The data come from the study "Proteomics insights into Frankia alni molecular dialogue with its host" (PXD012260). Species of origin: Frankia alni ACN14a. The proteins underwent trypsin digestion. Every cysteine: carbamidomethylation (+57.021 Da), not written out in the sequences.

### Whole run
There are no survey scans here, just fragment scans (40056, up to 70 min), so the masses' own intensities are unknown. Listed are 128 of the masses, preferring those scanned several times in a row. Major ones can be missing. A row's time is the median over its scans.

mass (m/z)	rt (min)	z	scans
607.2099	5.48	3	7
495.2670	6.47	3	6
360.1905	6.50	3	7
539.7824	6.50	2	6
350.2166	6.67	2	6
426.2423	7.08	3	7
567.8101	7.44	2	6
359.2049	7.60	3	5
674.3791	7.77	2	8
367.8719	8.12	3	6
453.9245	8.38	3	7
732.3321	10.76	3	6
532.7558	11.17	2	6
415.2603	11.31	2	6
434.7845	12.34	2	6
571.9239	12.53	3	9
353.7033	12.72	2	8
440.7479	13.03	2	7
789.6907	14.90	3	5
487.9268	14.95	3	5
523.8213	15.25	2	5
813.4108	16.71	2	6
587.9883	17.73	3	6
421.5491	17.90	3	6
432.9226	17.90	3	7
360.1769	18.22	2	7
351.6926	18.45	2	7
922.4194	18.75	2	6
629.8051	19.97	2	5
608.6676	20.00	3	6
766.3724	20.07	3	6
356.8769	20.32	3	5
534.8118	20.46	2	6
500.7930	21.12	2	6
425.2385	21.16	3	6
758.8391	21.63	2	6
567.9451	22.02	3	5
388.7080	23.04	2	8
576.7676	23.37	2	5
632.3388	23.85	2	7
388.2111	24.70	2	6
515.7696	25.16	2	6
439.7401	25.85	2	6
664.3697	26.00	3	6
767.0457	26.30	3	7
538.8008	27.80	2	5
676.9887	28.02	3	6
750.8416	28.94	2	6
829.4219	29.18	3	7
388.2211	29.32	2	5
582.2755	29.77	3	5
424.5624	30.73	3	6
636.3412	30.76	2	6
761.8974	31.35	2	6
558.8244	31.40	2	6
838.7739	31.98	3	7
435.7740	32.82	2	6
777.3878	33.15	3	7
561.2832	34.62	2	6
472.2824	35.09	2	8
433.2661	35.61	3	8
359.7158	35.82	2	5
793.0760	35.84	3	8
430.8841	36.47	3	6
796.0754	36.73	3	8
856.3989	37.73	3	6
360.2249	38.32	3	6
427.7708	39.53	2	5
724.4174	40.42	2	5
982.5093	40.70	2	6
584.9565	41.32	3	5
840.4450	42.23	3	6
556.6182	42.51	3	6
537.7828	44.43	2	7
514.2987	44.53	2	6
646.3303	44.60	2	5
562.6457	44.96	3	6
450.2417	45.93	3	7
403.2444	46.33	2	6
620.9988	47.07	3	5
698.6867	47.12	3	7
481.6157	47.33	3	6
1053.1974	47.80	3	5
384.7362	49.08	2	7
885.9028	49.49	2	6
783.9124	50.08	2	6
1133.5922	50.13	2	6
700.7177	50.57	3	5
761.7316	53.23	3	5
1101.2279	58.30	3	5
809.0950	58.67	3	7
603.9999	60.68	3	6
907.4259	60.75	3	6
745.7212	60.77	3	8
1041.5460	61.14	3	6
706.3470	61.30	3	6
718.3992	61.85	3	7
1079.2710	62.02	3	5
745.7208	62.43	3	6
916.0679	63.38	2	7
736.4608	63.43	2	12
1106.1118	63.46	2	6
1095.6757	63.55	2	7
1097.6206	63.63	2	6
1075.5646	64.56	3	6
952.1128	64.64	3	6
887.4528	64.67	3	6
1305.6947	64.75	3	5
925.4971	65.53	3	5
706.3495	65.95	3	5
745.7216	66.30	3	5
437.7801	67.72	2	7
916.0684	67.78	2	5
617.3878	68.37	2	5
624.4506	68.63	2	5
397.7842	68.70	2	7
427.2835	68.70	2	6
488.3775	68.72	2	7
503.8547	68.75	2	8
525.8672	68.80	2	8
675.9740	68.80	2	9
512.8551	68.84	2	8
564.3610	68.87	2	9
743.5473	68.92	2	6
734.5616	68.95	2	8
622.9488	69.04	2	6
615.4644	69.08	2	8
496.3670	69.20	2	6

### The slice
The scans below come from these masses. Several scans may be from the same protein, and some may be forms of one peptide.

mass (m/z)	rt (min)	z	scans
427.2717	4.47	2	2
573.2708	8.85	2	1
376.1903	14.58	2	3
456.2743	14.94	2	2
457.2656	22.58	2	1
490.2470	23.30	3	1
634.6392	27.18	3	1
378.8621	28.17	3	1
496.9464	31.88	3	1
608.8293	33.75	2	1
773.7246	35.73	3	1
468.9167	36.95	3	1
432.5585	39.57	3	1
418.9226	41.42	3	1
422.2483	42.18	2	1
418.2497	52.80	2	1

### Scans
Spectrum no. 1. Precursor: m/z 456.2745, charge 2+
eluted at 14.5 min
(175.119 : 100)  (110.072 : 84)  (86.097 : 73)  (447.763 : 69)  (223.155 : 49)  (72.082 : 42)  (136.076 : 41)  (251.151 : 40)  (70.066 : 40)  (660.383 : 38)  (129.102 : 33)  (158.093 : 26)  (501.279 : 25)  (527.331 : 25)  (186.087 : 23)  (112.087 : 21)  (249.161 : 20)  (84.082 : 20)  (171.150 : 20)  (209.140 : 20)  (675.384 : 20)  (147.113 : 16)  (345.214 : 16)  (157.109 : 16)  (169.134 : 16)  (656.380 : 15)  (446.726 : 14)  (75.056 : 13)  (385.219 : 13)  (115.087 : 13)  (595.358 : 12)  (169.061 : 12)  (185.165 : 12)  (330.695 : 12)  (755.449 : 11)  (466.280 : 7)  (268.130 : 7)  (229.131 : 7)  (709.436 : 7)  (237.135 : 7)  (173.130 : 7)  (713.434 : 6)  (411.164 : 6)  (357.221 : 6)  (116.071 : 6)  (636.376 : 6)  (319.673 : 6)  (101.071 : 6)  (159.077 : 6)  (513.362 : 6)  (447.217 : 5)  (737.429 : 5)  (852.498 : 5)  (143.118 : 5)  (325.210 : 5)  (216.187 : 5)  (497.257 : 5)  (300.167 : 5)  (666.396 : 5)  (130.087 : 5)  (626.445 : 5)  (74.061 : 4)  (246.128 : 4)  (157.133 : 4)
Match: RVEPLAAR
Confidence: 0.99
From: Uncharacterized protein (FRAAL5636, Q0RE43)
Marked peaks: 70.066 (imm. P) | 72.082 (imm. V) | 86.097 (imm. L/I) | 112.087 (imm. R-NH3) | 157.109 (y1-H2O) | 158.093 (y1-NH3) | 175.119 (y1) | 229.131 (y2-NH3) | 300.167 (y3-NH3) | 357.221 (a3) | 385.219 (b3) | 447.763 (parent-NH3 2+) | 527.331 (y5) | 595.358 (b5) | 656.380 (y6) | 666.396 (b6) | 709.436 (a7) | 737.429 (b7) | 755.449 (y7)

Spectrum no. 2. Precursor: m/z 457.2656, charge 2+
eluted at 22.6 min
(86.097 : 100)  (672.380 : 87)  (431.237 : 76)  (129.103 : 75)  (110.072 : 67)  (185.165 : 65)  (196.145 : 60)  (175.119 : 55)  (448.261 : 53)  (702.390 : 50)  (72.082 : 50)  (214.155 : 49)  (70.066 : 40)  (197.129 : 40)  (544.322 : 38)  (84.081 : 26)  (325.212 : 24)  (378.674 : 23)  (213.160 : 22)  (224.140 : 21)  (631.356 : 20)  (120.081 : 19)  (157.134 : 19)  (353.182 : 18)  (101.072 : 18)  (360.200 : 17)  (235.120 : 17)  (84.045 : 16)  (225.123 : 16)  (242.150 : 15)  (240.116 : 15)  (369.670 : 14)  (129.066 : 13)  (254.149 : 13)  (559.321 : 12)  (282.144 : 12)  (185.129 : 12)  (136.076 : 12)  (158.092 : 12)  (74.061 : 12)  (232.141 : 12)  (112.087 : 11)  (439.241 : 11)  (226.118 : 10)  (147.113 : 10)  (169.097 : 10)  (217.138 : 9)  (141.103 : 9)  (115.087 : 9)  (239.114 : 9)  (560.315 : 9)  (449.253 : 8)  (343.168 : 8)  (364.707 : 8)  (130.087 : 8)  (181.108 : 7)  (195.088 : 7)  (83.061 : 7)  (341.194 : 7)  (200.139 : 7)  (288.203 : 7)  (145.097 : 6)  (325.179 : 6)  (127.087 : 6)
Match: QLGAIAQGR
Confidence: 0.99
From: Uncharacterized protein (FRAAL5636, Q0RE43)
Marked peaks: 84.045 (imm. Q-NH3) | 86.097 (imm. L/I) | 101.072 (a1) | 112.087 (imm. R-NH3) | 158.092 (y1-NH3) | 175.119 (y1) | 214.155 (a2) | 224.140 (b2-H2O) | 225.123 (b2-NH3) | 232.141 (y2) | 242.150 (b2) | 282.144 (b3-NH3) | 353.182 (b4-NH3) | 360.200 (y3) | 431.237 (y4) | 448.261 (parent-H2O 2+) | 544.322 (y5) | 672.380 (y7)

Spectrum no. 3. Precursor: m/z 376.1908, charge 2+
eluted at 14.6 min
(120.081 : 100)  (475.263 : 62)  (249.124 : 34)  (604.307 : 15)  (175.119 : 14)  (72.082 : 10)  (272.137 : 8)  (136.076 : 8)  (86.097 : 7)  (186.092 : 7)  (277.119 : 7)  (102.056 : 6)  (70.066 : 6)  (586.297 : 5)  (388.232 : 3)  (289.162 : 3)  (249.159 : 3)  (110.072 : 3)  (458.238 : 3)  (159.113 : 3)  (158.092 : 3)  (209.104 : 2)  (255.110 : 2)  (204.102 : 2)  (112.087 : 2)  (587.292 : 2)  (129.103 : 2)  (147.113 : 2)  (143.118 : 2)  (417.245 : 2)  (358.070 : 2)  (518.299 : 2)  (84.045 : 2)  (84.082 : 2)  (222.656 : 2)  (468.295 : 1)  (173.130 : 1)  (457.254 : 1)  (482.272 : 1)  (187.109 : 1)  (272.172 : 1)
Match: FEGVSGR
Confidence: 0.45
Other possibilities: anything else 0.55
From: Uncharacterized protein (FRAAL5636, Q0RE43), if the peptide is right
Marked peaks: 72.082 (imm. V) | 84.045 (imm. E-H2O) | 102.056 (imm. E) | 112.087 (imm. R-NH3) | 120.081 (imm. F) | 158.092 (y1-NH3) | 159.113 (int VS-CO) | 175.119 (y1) | 187.109 (int VS) | 249.124 (a2) | 277.119 (b2) | 457.254 (y5-H2O) | 458.238 (y5-NH3) | 475.263 (y5) | 586.297 (y6-H2O) | 604.307 (y6)

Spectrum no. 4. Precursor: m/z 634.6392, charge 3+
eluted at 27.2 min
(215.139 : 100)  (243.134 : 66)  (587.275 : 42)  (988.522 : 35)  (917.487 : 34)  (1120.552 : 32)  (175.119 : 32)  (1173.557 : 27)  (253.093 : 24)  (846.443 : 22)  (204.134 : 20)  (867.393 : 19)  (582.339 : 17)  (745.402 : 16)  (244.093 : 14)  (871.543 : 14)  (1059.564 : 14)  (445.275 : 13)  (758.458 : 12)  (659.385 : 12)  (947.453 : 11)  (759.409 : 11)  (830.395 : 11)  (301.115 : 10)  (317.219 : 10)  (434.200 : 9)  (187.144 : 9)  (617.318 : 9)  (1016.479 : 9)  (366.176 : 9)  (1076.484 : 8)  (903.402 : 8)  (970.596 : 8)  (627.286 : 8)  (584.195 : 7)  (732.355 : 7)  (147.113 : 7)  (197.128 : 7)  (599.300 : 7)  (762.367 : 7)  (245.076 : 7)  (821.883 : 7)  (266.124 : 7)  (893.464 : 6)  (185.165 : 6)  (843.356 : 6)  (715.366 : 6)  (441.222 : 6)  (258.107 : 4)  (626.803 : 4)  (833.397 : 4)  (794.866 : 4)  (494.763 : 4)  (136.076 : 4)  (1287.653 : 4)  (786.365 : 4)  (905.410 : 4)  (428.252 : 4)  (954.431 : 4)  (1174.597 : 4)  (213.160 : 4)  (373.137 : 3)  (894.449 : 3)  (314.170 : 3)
Match: LEAGDENNAAATYHQLGK
Confidence: 0.99
From: Uncharacterized protein (FRAAL5636, Q0RE43)
Marked peaks: 136.076 (imm. Y) | 147.113 (y1) | 204.134 (y2) | 215.139 (a2) | 243.134 (b2) | 244.093 (int EN) | 245.076 (int DE) | 258.107 (int EAG) | 266.124 (int HQ) | 314.170 (b3) | 317.219 (y3) | 373.137 (int EAGD) | 428.252 (y4-NH3) | 445.275 (y4) | 494.763 (y9 2+) | 582.339 (y5) | 745.402 (y6) | 786.365 (y15-NH3 2+) | 794.866 (y15 2+) | 821.883 (y16-NH3 2+) | 830.395 (y16 2+) | 843.356 (b8) | 846.443 (y7) | 917.487 (y8) | 988.522 (y9) | 1059.564 (y10) | 1287.653 (y12)

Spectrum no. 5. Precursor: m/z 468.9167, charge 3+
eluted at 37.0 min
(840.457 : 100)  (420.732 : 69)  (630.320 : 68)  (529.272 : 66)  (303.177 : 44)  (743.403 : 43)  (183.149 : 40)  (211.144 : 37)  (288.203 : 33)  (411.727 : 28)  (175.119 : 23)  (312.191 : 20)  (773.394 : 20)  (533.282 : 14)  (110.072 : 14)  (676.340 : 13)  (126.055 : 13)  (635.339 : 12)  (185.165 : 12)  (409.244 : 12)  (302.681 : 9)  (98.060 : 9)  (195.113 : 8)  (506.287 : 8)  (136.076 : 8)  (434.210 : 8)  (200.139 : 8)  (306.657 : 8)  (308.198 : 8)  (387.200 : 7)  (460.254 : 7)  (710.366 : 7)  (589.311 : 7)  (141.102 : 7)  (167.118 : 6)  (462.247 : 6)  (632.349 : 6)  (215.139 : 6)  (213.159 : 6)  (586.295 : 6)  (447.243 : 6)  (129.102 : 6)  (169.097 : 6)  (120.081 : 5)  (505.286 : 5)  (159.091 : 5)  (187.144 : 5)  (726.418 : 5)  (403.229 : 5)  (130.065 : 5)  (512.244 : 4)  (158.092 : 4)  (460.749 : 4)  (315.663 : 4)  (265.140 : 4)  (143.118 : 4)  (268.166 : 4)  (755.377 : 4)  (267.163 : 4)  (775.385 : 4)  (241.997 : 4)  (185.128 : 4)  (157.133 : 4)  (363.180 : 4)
Match: APQHVVPSWDLR
Confidence: 0.99
From: YNCE-like beta-propeller domain-containing protein (FRAAL4178, Q0RI51)
Marked peaks: 110.072 (imm. H) | 141.102 (a2) | 158.092 (y1-NH3) | 159.091 (imm. W) | 169.097 (b2) | 175.119 (y1) | 288.203 (y2) | 387.200 (y6 2+) | 403.229 (y3) | 434.210 (b4) | 505.286 (a5) | 533.282 (b5) | 589.311 (y4) | 632.349 (b6) | 676.340 (y5) | 755.377 (y6-H2O) | 773.394 (y6)

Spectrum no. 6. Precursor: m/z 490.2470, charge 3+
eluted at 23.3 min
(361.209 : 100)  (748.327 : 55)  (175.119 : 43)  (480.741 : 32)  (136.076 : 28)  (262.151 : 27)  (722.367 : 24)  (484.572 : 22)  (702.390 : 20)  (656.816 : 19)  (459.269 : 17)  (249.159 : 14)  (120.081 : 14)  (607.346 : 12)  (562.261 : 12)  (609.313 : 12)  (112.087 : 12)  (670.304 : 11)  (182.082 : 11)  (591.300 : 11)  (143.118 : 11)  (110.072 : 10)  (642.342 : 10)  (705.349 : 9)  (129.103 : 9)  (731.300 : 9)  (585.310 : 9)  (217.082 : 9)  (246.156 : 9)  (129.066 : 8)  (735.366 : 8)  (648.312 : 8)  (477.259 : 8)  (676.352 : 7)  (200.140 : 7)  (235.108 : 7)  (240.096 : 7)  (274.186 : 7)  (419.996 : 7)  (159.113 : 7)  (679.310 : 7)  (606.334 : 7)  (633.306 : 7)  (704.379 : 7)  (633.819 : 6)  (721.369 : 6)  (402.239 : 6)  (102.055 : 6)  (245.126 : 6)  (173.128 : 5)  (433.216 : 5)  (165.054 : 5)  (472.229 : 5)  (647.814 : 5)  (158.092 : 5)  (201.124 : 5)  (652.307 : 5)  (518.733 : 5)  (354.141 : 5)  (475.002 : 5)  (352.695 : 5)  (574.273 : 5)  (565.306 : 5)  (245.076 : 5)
Match: RFEEADLNYRR
Confidence: 0.99
From: Uncharacterized protein (FRAAL5636, Q0RE43)
Marked peaks: 102.055 (imm. E) | 112.087 (imm. R-NH3) | 120.081 (imm. F) | 136.076 (imm. Y) | 158.092 (y1-NH3) | 175.119 (y1) | 352.695 (y5-NH3 2+) | 361.209 (y5 2+) | 433.216 (b3) | 477.259 (y3-NH3) | 484.572 (parent-NH3 3+) | 562.261 (b4) | 574.273 (y9-H2O 2+) | 591.300 (y4-NH3) | 633.306 (b5) | 647.814 (b10 2+) | 648.312 (y10-NH3 2+) | 656.816 (y10 2+) | 704.379 (y5-NH3) | 731.300 (b6-NH3) | 748.327 (b6)

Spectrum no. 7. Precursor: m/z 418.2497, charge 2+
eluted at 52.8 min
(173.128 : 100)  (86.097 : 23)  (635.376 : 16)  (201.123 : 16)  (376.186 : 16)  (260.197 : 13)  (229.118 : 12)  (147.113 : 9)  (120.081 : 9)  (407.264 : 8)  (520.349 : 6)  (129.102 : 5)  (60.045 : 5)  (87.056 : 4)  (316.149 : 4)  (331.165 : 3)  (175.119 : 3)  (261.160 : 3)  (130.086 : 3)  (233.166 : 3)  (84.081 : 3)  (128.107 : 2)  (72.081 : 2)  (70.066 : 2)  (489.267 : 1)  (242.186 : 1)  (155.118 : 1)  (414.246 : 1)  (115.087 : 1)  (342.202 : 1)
Match: SLDLFLK
Confidence: 0.99
From: Uncharacterized protein (FRAAL5636, Q0RE43)
Marked peaks: 60.045 (a1) | 84.081 (imm. K-NH3) | 86.097 (imm. L/I) | 120.081 (imm. F) | 129.102 (y1-H2O) | 130.086 (y1-NH3) | 147.113 (y1) | 173.128 (a2) | 201.123 (b2) | 229.118 (int LD) | 233.166 (int LF-CO) | 242.186 (y2-H2O) | 260.197 (y2) | 261.160 (int LF) | 316.149 (b3) | 342.202 (int LDL) | 376.186 (int DLF) | 407.264 (y3) | 489.267 (int LDLF) | 520.349 (y4) | 635.376 (y5)

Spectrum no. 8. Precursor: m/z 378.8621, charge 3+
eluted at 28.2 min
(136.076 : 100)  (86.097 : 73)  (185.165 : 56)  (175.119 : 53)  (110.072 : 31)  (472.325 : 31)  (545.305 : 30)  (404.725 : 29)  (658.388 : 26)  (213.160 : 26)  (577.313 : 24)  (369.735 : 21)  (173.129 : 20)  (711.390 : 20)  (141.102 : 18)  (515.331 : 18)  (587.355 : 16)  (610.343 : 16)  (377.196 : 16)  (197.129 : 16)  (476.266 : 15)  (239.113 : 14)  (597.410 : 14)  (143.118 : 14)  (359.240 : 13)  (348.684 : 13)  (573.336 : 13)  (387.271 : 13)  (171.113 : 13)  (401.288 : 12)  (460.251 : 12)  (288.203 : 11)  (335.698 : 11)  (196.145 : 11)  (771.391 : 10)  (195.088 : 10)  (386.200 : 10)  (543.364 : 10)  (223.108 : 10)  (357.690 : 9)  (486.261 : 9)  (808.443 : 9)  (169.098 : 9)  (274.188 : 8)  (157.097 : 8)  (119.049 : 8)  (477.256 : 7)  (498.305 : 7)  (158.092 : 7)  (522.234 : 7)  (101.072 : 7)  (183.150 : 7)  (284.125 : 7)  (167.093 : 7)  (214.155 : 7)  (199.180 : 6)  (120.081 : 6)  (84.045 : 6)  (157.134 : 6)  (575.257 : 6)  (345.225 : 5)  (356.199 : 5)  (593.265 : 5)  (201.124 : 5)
Match: YSLGHTGIMR
Confidence: 0.99
From: YNCE-like beta-propeller domain-containing protein (FRAAL4178, Q0RI51)
Marked peaks: 86.097 (imm. L/I) | 110.072 (imm. H) | 136.076 (imm. Y) | 158.092 (y1-NH3) | 175.119 (y1) | 223.108 (a2) | 348.684 (y6-H2O 2+) | 357.690 (y6 2+) | 377.196 (y7-H2O 2+) | 386.200 (y7 2+) | 476.266 (y4) | 477.256 (y9-H2O 2+) | 486.261 (y9 2+) | 577.313 (y5) | 771.391 (y7)

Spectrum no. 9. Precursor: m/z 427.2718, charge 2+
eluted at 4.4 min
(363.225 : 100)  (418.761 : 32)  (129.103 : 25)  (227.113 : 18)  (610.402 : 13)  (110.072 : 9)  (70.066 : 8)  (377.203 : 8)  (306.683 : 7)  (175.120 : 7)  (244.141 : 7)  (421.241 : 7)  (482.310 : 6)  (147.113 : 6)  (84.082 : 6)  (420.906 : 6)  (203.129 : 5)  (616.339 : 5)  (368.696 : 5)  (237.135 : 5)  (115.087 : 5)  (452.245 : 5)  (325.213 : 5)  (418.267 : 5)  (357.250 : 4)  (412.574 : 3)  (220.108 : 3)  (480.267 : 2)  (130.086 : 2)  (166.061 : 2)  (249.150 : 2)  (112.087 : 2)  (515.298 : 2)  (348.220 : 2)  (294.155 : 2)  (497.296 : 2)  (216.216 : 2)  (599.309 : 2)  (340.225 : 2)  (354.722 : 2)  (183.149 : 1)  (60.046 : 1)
Match: no confident match

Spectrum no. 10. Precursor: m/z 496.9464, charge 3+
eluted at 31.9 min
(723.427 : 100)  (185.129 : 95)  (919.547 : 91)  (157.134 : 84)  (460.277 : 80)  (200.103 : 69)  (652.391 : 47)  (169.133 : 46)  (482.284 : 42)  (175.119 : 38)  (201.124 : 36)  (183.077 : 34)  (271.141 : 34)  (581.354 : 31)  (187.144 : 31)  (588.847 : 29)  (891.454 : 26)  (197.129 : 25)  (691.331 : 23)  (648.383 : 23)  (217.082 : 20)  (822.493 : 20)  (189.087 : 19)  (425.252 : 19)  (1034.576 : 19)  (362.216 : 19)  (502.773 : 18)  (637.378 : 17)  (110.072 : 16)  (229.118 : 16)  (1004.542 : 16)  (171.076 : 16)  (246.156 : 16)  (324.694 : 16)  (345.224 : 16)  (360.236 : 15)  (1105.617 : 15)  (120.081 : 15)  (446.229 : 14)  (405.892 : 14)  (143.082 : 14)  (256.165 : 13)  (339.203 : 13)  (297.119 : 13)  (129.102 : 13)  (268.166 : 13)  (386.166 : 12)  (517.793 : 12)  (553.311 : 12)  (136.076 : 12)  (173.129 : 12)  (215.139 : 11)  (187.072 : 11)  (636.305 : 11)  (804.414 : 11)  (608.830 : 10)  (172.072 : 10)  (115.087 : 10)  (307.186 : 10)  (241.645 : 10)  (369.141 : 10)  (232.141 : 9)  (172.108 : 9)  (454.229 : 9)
Match: LAAQADPVAAVHVAR
Confidence: 0.99
From: Uncharacterized protein (FRAAL5636, Q0RE43)
Marked peaks: 110.072 (imm. H) | 115.087 (int AA-CO) | 143.082 (int AA) | 157.134 (a2) | 169.133 (int PV-CO) | 172.108 (int AQ-CO) | 175.119 (y1) | 185.129 (b2) | 187.072 (int AD) | 197.129 (int PV) | 200.103 (int AQ) | 241.645 (y4 2+) | 246.156 (y2) | 256.165 (b3) | 268.166 (int PVA) | 271.141 (int AAQ) | 339.203 (int PVAA) | 345.224 (y3) | 362.216 (y7 2+) | 386.166 (int AQAD) | 460.277 (y9 2+) | 482.284 (y4) | 517.793 (y10 2+) | 553.311 (y11 2+) | 581.354 (y5) | 608.830 (y12-NH3 2+) | 652.391 (y6) | 723.427 (y7) | 822.493 (y8) | 891.454 (b10-NH3) | 919.547 (y9) | 1034.576 (y10) | 1105.617 (y11)

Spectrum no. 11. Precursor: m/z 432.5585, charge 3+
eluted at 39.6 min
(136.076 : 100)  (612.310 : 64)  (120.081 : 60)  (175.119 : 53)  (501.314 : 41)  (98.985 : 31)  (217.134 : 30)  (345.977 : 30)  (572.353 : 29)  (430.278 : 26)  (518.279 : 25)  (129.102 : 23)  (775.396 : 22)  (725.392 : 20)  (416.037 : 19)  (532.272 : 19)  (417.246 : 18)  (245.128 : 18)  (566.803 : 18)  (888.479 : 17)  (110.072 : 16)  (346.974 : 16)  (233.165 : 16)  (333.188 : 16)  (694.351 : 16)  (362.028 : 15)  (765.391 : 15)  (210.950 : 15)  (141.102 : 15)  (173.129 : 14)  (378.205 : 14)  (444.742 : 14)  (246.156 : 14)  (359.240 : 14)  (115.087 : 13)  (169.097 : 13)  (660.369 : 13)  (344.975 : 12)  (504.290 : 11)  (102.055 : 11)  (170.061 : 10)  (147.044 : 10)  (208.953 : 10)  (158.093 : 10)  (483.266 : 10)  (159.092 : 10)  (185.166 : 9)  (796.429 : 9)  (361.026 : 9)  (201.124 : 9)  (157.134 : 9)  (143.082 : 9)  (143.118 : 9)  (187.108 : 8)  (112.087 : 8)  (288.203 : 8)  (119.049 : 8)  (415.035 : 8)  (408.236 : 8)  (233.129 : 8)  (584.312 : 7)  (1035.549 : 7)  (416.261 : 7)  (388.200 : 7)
Match: YPFLDKDLER
Confidence: 0.99
From: Uncharacterized protein (FRAAL5636, Q0RE43)
Marked peaks: 102.055 (imm. E) | 112.087 (imm. R-NH3) | 120.081 (imm. F) | 136.076 (imm. Y) | 158.093 (y1-NH3) | 175.119 (y1) | 233.129 (a2) | 378.205 (y9 3+) | 388.200 (y6 2+) | 417.246 (y3) | 444.742 (y7 2+) | 518.279 (y8 2+) | 532.272 (y4) | 566.803 (y9 2+) | 660.369 (y5) | 775.396 (y6) | 888.479 (y7) | 1035.549 (y8)
Probably co-isolated: RPSAAELAAALAR/3 at m/z 432.92, with 246.156 (y2) | 359.240 (y3) | 430.278 (y4) | 483.266 (b5) | 501.314 (y5) | 572.353 (y6) | 612.310 (b6) | 725.392 (b7) | 796.429 (b8)

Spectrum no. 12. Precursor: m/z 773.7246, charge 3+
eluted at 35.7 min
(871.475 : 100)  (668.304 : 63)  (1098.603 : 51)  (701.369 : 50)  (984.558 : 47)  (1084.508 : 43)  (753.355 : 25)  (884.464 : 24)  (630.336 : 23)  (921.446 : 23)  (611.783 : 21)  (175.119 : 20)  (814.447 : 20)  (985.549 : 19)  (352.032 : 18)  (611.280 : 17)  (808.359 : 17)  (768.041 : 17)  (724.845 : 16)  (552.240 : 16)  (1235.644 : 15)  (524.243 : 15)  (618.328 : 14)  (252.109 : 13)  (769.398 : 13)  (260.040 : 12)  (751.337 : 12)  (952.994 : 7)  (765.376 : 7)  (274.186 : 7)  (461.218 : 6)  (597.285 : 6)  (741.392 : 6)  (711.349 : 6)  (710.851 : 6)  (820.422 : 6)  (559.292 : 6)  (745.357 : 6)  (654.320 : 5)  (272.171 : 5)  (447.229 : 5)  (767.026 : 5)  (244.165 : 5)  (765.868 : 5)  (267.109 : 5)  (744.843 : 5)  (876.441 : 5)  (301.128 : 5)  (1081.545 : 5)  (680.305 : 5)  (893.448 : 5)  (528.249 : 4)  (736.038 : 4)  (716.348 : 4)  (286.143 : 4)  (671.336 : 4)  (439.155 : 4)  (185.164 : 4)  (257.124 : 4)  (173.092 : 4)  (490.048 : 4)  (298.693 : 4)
Match: IGDEHGAAGIYHNLGIAAQQQR
Confidence: 0.99
From: Uncharacterized protein (FRAAL5636, Q0RE43)
Marked peaks: 175.119 (y1) | 252.109 (int HN) | 257.124 (int QQ) | 267.109 (int EH) | 286.143 (b3) | 301.128 (int YH) | 439.155 (int GDEH) | 461.218 (b10 2+) | 524.243 (a5) | 552.240 (b5) | 559.292 (y4) | 611.280 (b12 2+) | 611.783 (b12 2+ 13C) | 618.328 (y11 2+) | 630.336 (y5) | 668.304 (b13 2+) | 680.305 (b7) | 701.369 (y6) | 716.348 (b14-NH3 2+) | 724.845 (b14 2+) | 744.843 (b15-NH3 2+) | 751.337 (b8) | 753.355 (b15 2+) | 768.041 (parent-NH3 3+) | 808.359 (b9) | 814.447 (y7) | 820.422 (y15 2+) | 871.475 (y8) | 884.464 (y17 2+) | 893.448 (a10) | 921.446 (b10) | 952.994 (y18 2+) | 984.558 (y9) | 1084.508 (b11) | 1098.603 (y10) | 1235.644 (y11)

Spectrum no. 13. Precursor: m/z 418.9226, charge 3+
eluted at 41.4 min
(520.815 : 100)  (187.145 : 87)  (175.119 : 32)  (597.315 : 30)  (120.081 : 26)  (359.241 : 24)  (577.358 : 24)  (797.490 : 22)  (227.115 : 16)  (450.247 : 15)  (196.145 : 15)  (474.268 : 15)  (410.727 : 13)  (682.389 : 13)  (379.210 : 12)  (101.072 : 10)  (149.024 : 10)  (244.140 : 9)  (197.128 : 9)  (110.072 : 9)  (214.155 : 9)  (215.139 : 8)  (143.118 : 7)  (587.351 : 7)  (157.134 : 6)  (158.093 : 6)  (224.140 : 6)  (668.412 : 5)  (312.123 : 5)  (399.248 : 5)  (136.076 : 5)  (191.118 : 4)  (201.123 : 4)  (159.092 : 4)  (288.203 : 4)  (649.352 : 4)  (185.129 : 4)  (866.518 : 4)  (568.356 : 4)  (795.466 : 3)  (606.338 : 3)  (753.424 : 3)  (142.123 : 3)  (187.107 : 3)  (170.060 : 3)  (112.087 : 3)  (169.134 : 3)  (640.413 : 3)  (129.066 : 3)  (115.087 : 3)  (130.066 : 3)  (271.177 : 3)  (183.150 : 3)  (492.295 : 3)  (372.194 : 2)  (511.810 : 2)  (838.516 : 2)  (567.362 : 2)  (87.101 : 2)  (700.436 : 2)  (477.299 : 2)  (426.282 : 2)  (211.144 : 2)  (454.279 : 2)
Match: TLSRPLLDALR
Confidence: 0.99
From: Uncharacterized protein (FRAAL5636, Q0RE43)
Marked peaks: 112.087 (imm. R-NH3) | 157.134 (int AL-CO) | 158.093 (y1-NH3) | 175.119 (y1) | 183.150 (int PL-CO) | 185.129 (int AL) | 187.145 (a2) | 197.128 (b2-H2O) | 201.123 (int LS) | 211.144 (int PL) | 215.139 (b2) | 244.140 (int SR) | 271.177 (y2-NH3) | 288.203 (y2) | 359.241 (y3) | 399.248 (y7 2+) | 454.279 (int LSRP) | 474.268 (y4) | 477.299 (y8 2+) | 511.810 (y9-H2O 2+) | 520.815 (y9 2+) | 568.356 (y10-H2O 2+) | 577.358 (y10 2+) | 587.351 (y5) | 640.413 (a6) | 668.412 (b6) | 700.436 (y6) | 797.490 (y7)

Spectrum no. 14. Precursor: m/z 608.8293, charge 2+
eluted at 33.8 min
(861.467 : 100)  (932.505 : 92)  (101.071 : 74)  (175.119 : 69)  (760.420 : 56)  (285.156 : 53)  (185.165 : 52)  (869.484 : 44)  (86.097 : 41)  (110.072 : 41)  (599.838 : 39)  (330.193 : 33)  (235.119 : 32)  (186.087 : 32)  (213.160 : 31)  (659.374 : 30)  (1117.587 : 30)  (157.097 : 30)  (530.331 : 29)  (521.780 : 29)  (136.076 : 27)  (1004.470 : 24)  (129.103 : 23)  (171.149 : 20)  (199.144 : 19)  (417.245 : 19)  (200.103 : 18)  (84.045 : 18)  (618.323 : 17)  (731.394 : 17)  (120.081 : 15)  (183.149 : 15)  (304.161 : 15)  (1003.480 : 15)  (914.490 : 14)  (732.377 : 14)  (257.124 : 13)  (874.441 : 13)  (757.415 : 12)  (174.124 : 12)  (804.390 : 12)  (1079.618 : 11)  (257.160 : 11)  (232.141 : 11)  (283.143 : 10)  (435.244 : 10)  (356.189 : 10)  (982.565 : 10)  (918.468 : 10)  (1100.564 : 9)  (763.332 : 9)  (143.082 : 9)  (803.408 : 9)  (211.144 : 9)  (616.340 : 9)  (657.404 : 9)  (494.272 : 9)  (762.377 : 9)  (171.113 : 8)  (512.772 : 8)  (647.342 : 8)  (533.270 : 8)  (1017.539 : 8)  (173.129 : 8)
Match: VGQATTELLER
Confidence: 0.99
From: Oxidoreductase (FRAAL3349, Q0RKG5)
Marked peaks: 84.045 (imm. E-H2O) | 86.097 (imm. L/I) | 101.071 (imm. Q) | 129.103 (a2) | 157.097 (b2) | 175.119 (y1) | 186.087 (int GQ) | 200.103 (int QA) | 257.124 (int GQA) | 257.160 (a3) | 285.156 (b3) | 304.161 (y2) | 330.193 (y5 2+) | 356.189 (b4) | 417.245 (y3) | 521.780 (y9-H2O 2+) | 530.331 (y4) | 659.374 (y5) | 760.420 (y6) | 861.467 (y7) | 914.490 (y8-H2O) | 932.505 (y8) | 1100.564 (y10-NH3) | 1117.587 (y10)
Probably co-isolated: HPLPDVAALQR/2 at m/z 608.84, with 235.119 (b2) | 657.404 (y6) | 869.484 (y8) | 982.565 (y9) | 1079.618 (y10)

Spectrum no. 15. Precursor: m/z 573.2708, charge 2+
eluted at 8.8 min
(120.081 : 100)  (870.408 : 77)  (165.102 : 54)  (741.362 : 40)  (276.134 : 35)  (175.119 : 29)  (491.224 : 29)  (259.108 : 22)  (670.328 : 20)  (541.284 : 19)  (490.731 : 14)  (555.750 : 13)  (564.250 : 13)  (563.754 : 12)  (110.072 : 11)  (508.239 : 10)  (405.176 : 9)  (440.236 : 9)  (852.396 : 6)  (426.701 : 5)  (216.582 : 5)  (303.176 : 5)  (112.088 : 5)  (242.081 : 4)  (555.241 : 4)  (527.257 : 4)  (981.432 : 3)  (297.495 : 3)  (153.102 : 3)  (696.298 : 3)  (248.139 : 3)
Match: FQEAETHQR
Confidence: 0.99
From: Uncharacterized protein (FRAAL5636, Q0RE43)
Marked peaks: 110.072 (imm. H) | 112.088 (imm. R-NH3) | 120.081 (imm. F) | 175.119 (y1) | 248.139 (a2) | 259.108 (b2-NH3) | 276.134 (b2) | 303.176 (y2) | 405.176 (b3) | 426.701 (y7-H2O 2+) | 440.236 (y3) | 490.731 (y8-H2O 2+) | 491.224 (y8-NH3 2+) | 541.284 (y4) | 670.328 (y5) | 741.362 (y6) | 852.396 (y7-H2O) | 870.408 (y7) | 981.432 (y8-NH3)

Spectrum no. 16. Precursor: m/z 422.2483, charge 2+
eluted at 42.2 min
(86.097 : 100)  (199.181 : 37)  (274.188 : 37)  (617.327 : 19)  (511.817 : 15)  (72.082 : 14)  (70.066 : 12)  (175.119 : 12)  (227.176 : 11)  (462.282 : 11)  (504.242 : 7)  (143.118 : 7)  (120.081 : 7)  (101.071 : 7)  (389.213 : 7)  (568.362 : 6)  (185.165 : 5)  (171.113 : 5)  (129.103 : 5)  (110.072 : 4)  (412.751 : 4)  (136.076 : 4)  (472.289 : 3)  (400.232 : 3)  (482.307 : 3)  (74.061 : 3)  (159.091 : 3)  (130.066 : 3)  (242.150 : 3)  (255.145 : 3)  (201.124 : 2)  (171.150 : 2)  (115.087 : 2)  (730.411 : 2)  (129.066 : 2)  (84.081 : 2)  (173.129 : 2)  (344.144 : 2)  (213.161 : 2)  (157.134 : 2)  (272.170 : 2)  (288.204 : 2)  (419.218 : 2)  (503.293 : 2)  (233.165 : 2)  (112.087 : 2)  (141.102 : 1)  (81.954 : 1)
Match: LLLDDVR
Confidence: 0.90
From: Uncharacterized protein (FRAAL5636, Q0RE43)
Marked peaks: 72.082 (imm. V) | 86.097 (imm. L/I) | 112.087 (imm. R-NH3) | 175.119 (y1) | 199.181 (a2) | 227.176 (b2) | 274.188 (y2) | 344.144 (int LDD) | 389.213 (y3) | 504.242 (y4) | 617.327 (y5) | 730.411 (y6)

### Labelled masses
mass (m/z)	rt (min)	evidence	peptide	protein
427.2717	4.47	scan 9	unknown	-
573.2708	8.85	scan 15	FQEAETHQR	Uncharacterized protein (Q0RE43)
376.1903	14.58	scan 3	FEGVSGR (only a guess)	Uncharacterized protein (Q0RE43), if the peptide is right
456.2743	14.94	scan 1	RVEPLAAR	Uncharacterized protein (Q0RE43)
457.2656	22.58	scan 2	QLGAIAQGR	Uncharacterized protein (Q0RE43)
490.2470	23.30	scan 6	RFEEADLNYRR	Uncharacterized protein (Q0RE43)
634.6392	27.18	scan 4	LEAGDENNAAATYHQLGK	Uncharacterized protein (Q0RE43)
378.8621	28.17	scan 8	YSLGHTGIMR	YNCE-like beta-propeller domain-containing protein (Q0RI51)
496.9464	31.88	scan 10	LAAQADPVAAVHVAR	Uncharacterized protein (Q0RE43)
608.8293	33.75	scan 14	VGQATTELLER	Oxidoreductase (Q0RKG5)
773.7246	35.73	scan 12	IGDEHGAAGIYHNLGIAAQQQR	Uncharacterized protein (Q0RE43)
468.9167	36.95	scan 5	APQHVVPSWDLR	YNCE-like beta-propeller domain-containing protein (Q0RI51)
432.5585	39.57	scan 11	YPFLDKDLER	Uncharacterized protein (Q0RE43)
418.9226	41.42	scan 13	TLSRPLLDALR	Uncharacterized protein (Q0RE43)
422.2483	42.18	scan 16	LLLDDVR	Uncharacterized protein (Q0RE43)
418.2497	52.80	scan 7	SLDLFLK	Uncharacterized protein (Q0RE43)

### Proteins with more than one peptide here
- Scans 1, 2, 4, 6, 7, 10, 11, 12, 13, 15 and 16: 11 peptides of Uncharacterized protein (FRAAL5636, Q0RE43). These scans cover residues 70-79, 152-159, 188-198, 358-372, 451-457, 921-938, 1003-1024, 1105-1115, 1175-1183, 1186-1194 and 1316-1322 of its 1345 residues. Scan 3 may belong here too.
- Scans 5 and 8: 2 peptides of YNCE-like beta-propeller domain-containing protein (FRAAL4178, Q0RI51). These scans cover residues 134-145 and 429-438 of its 438 residues.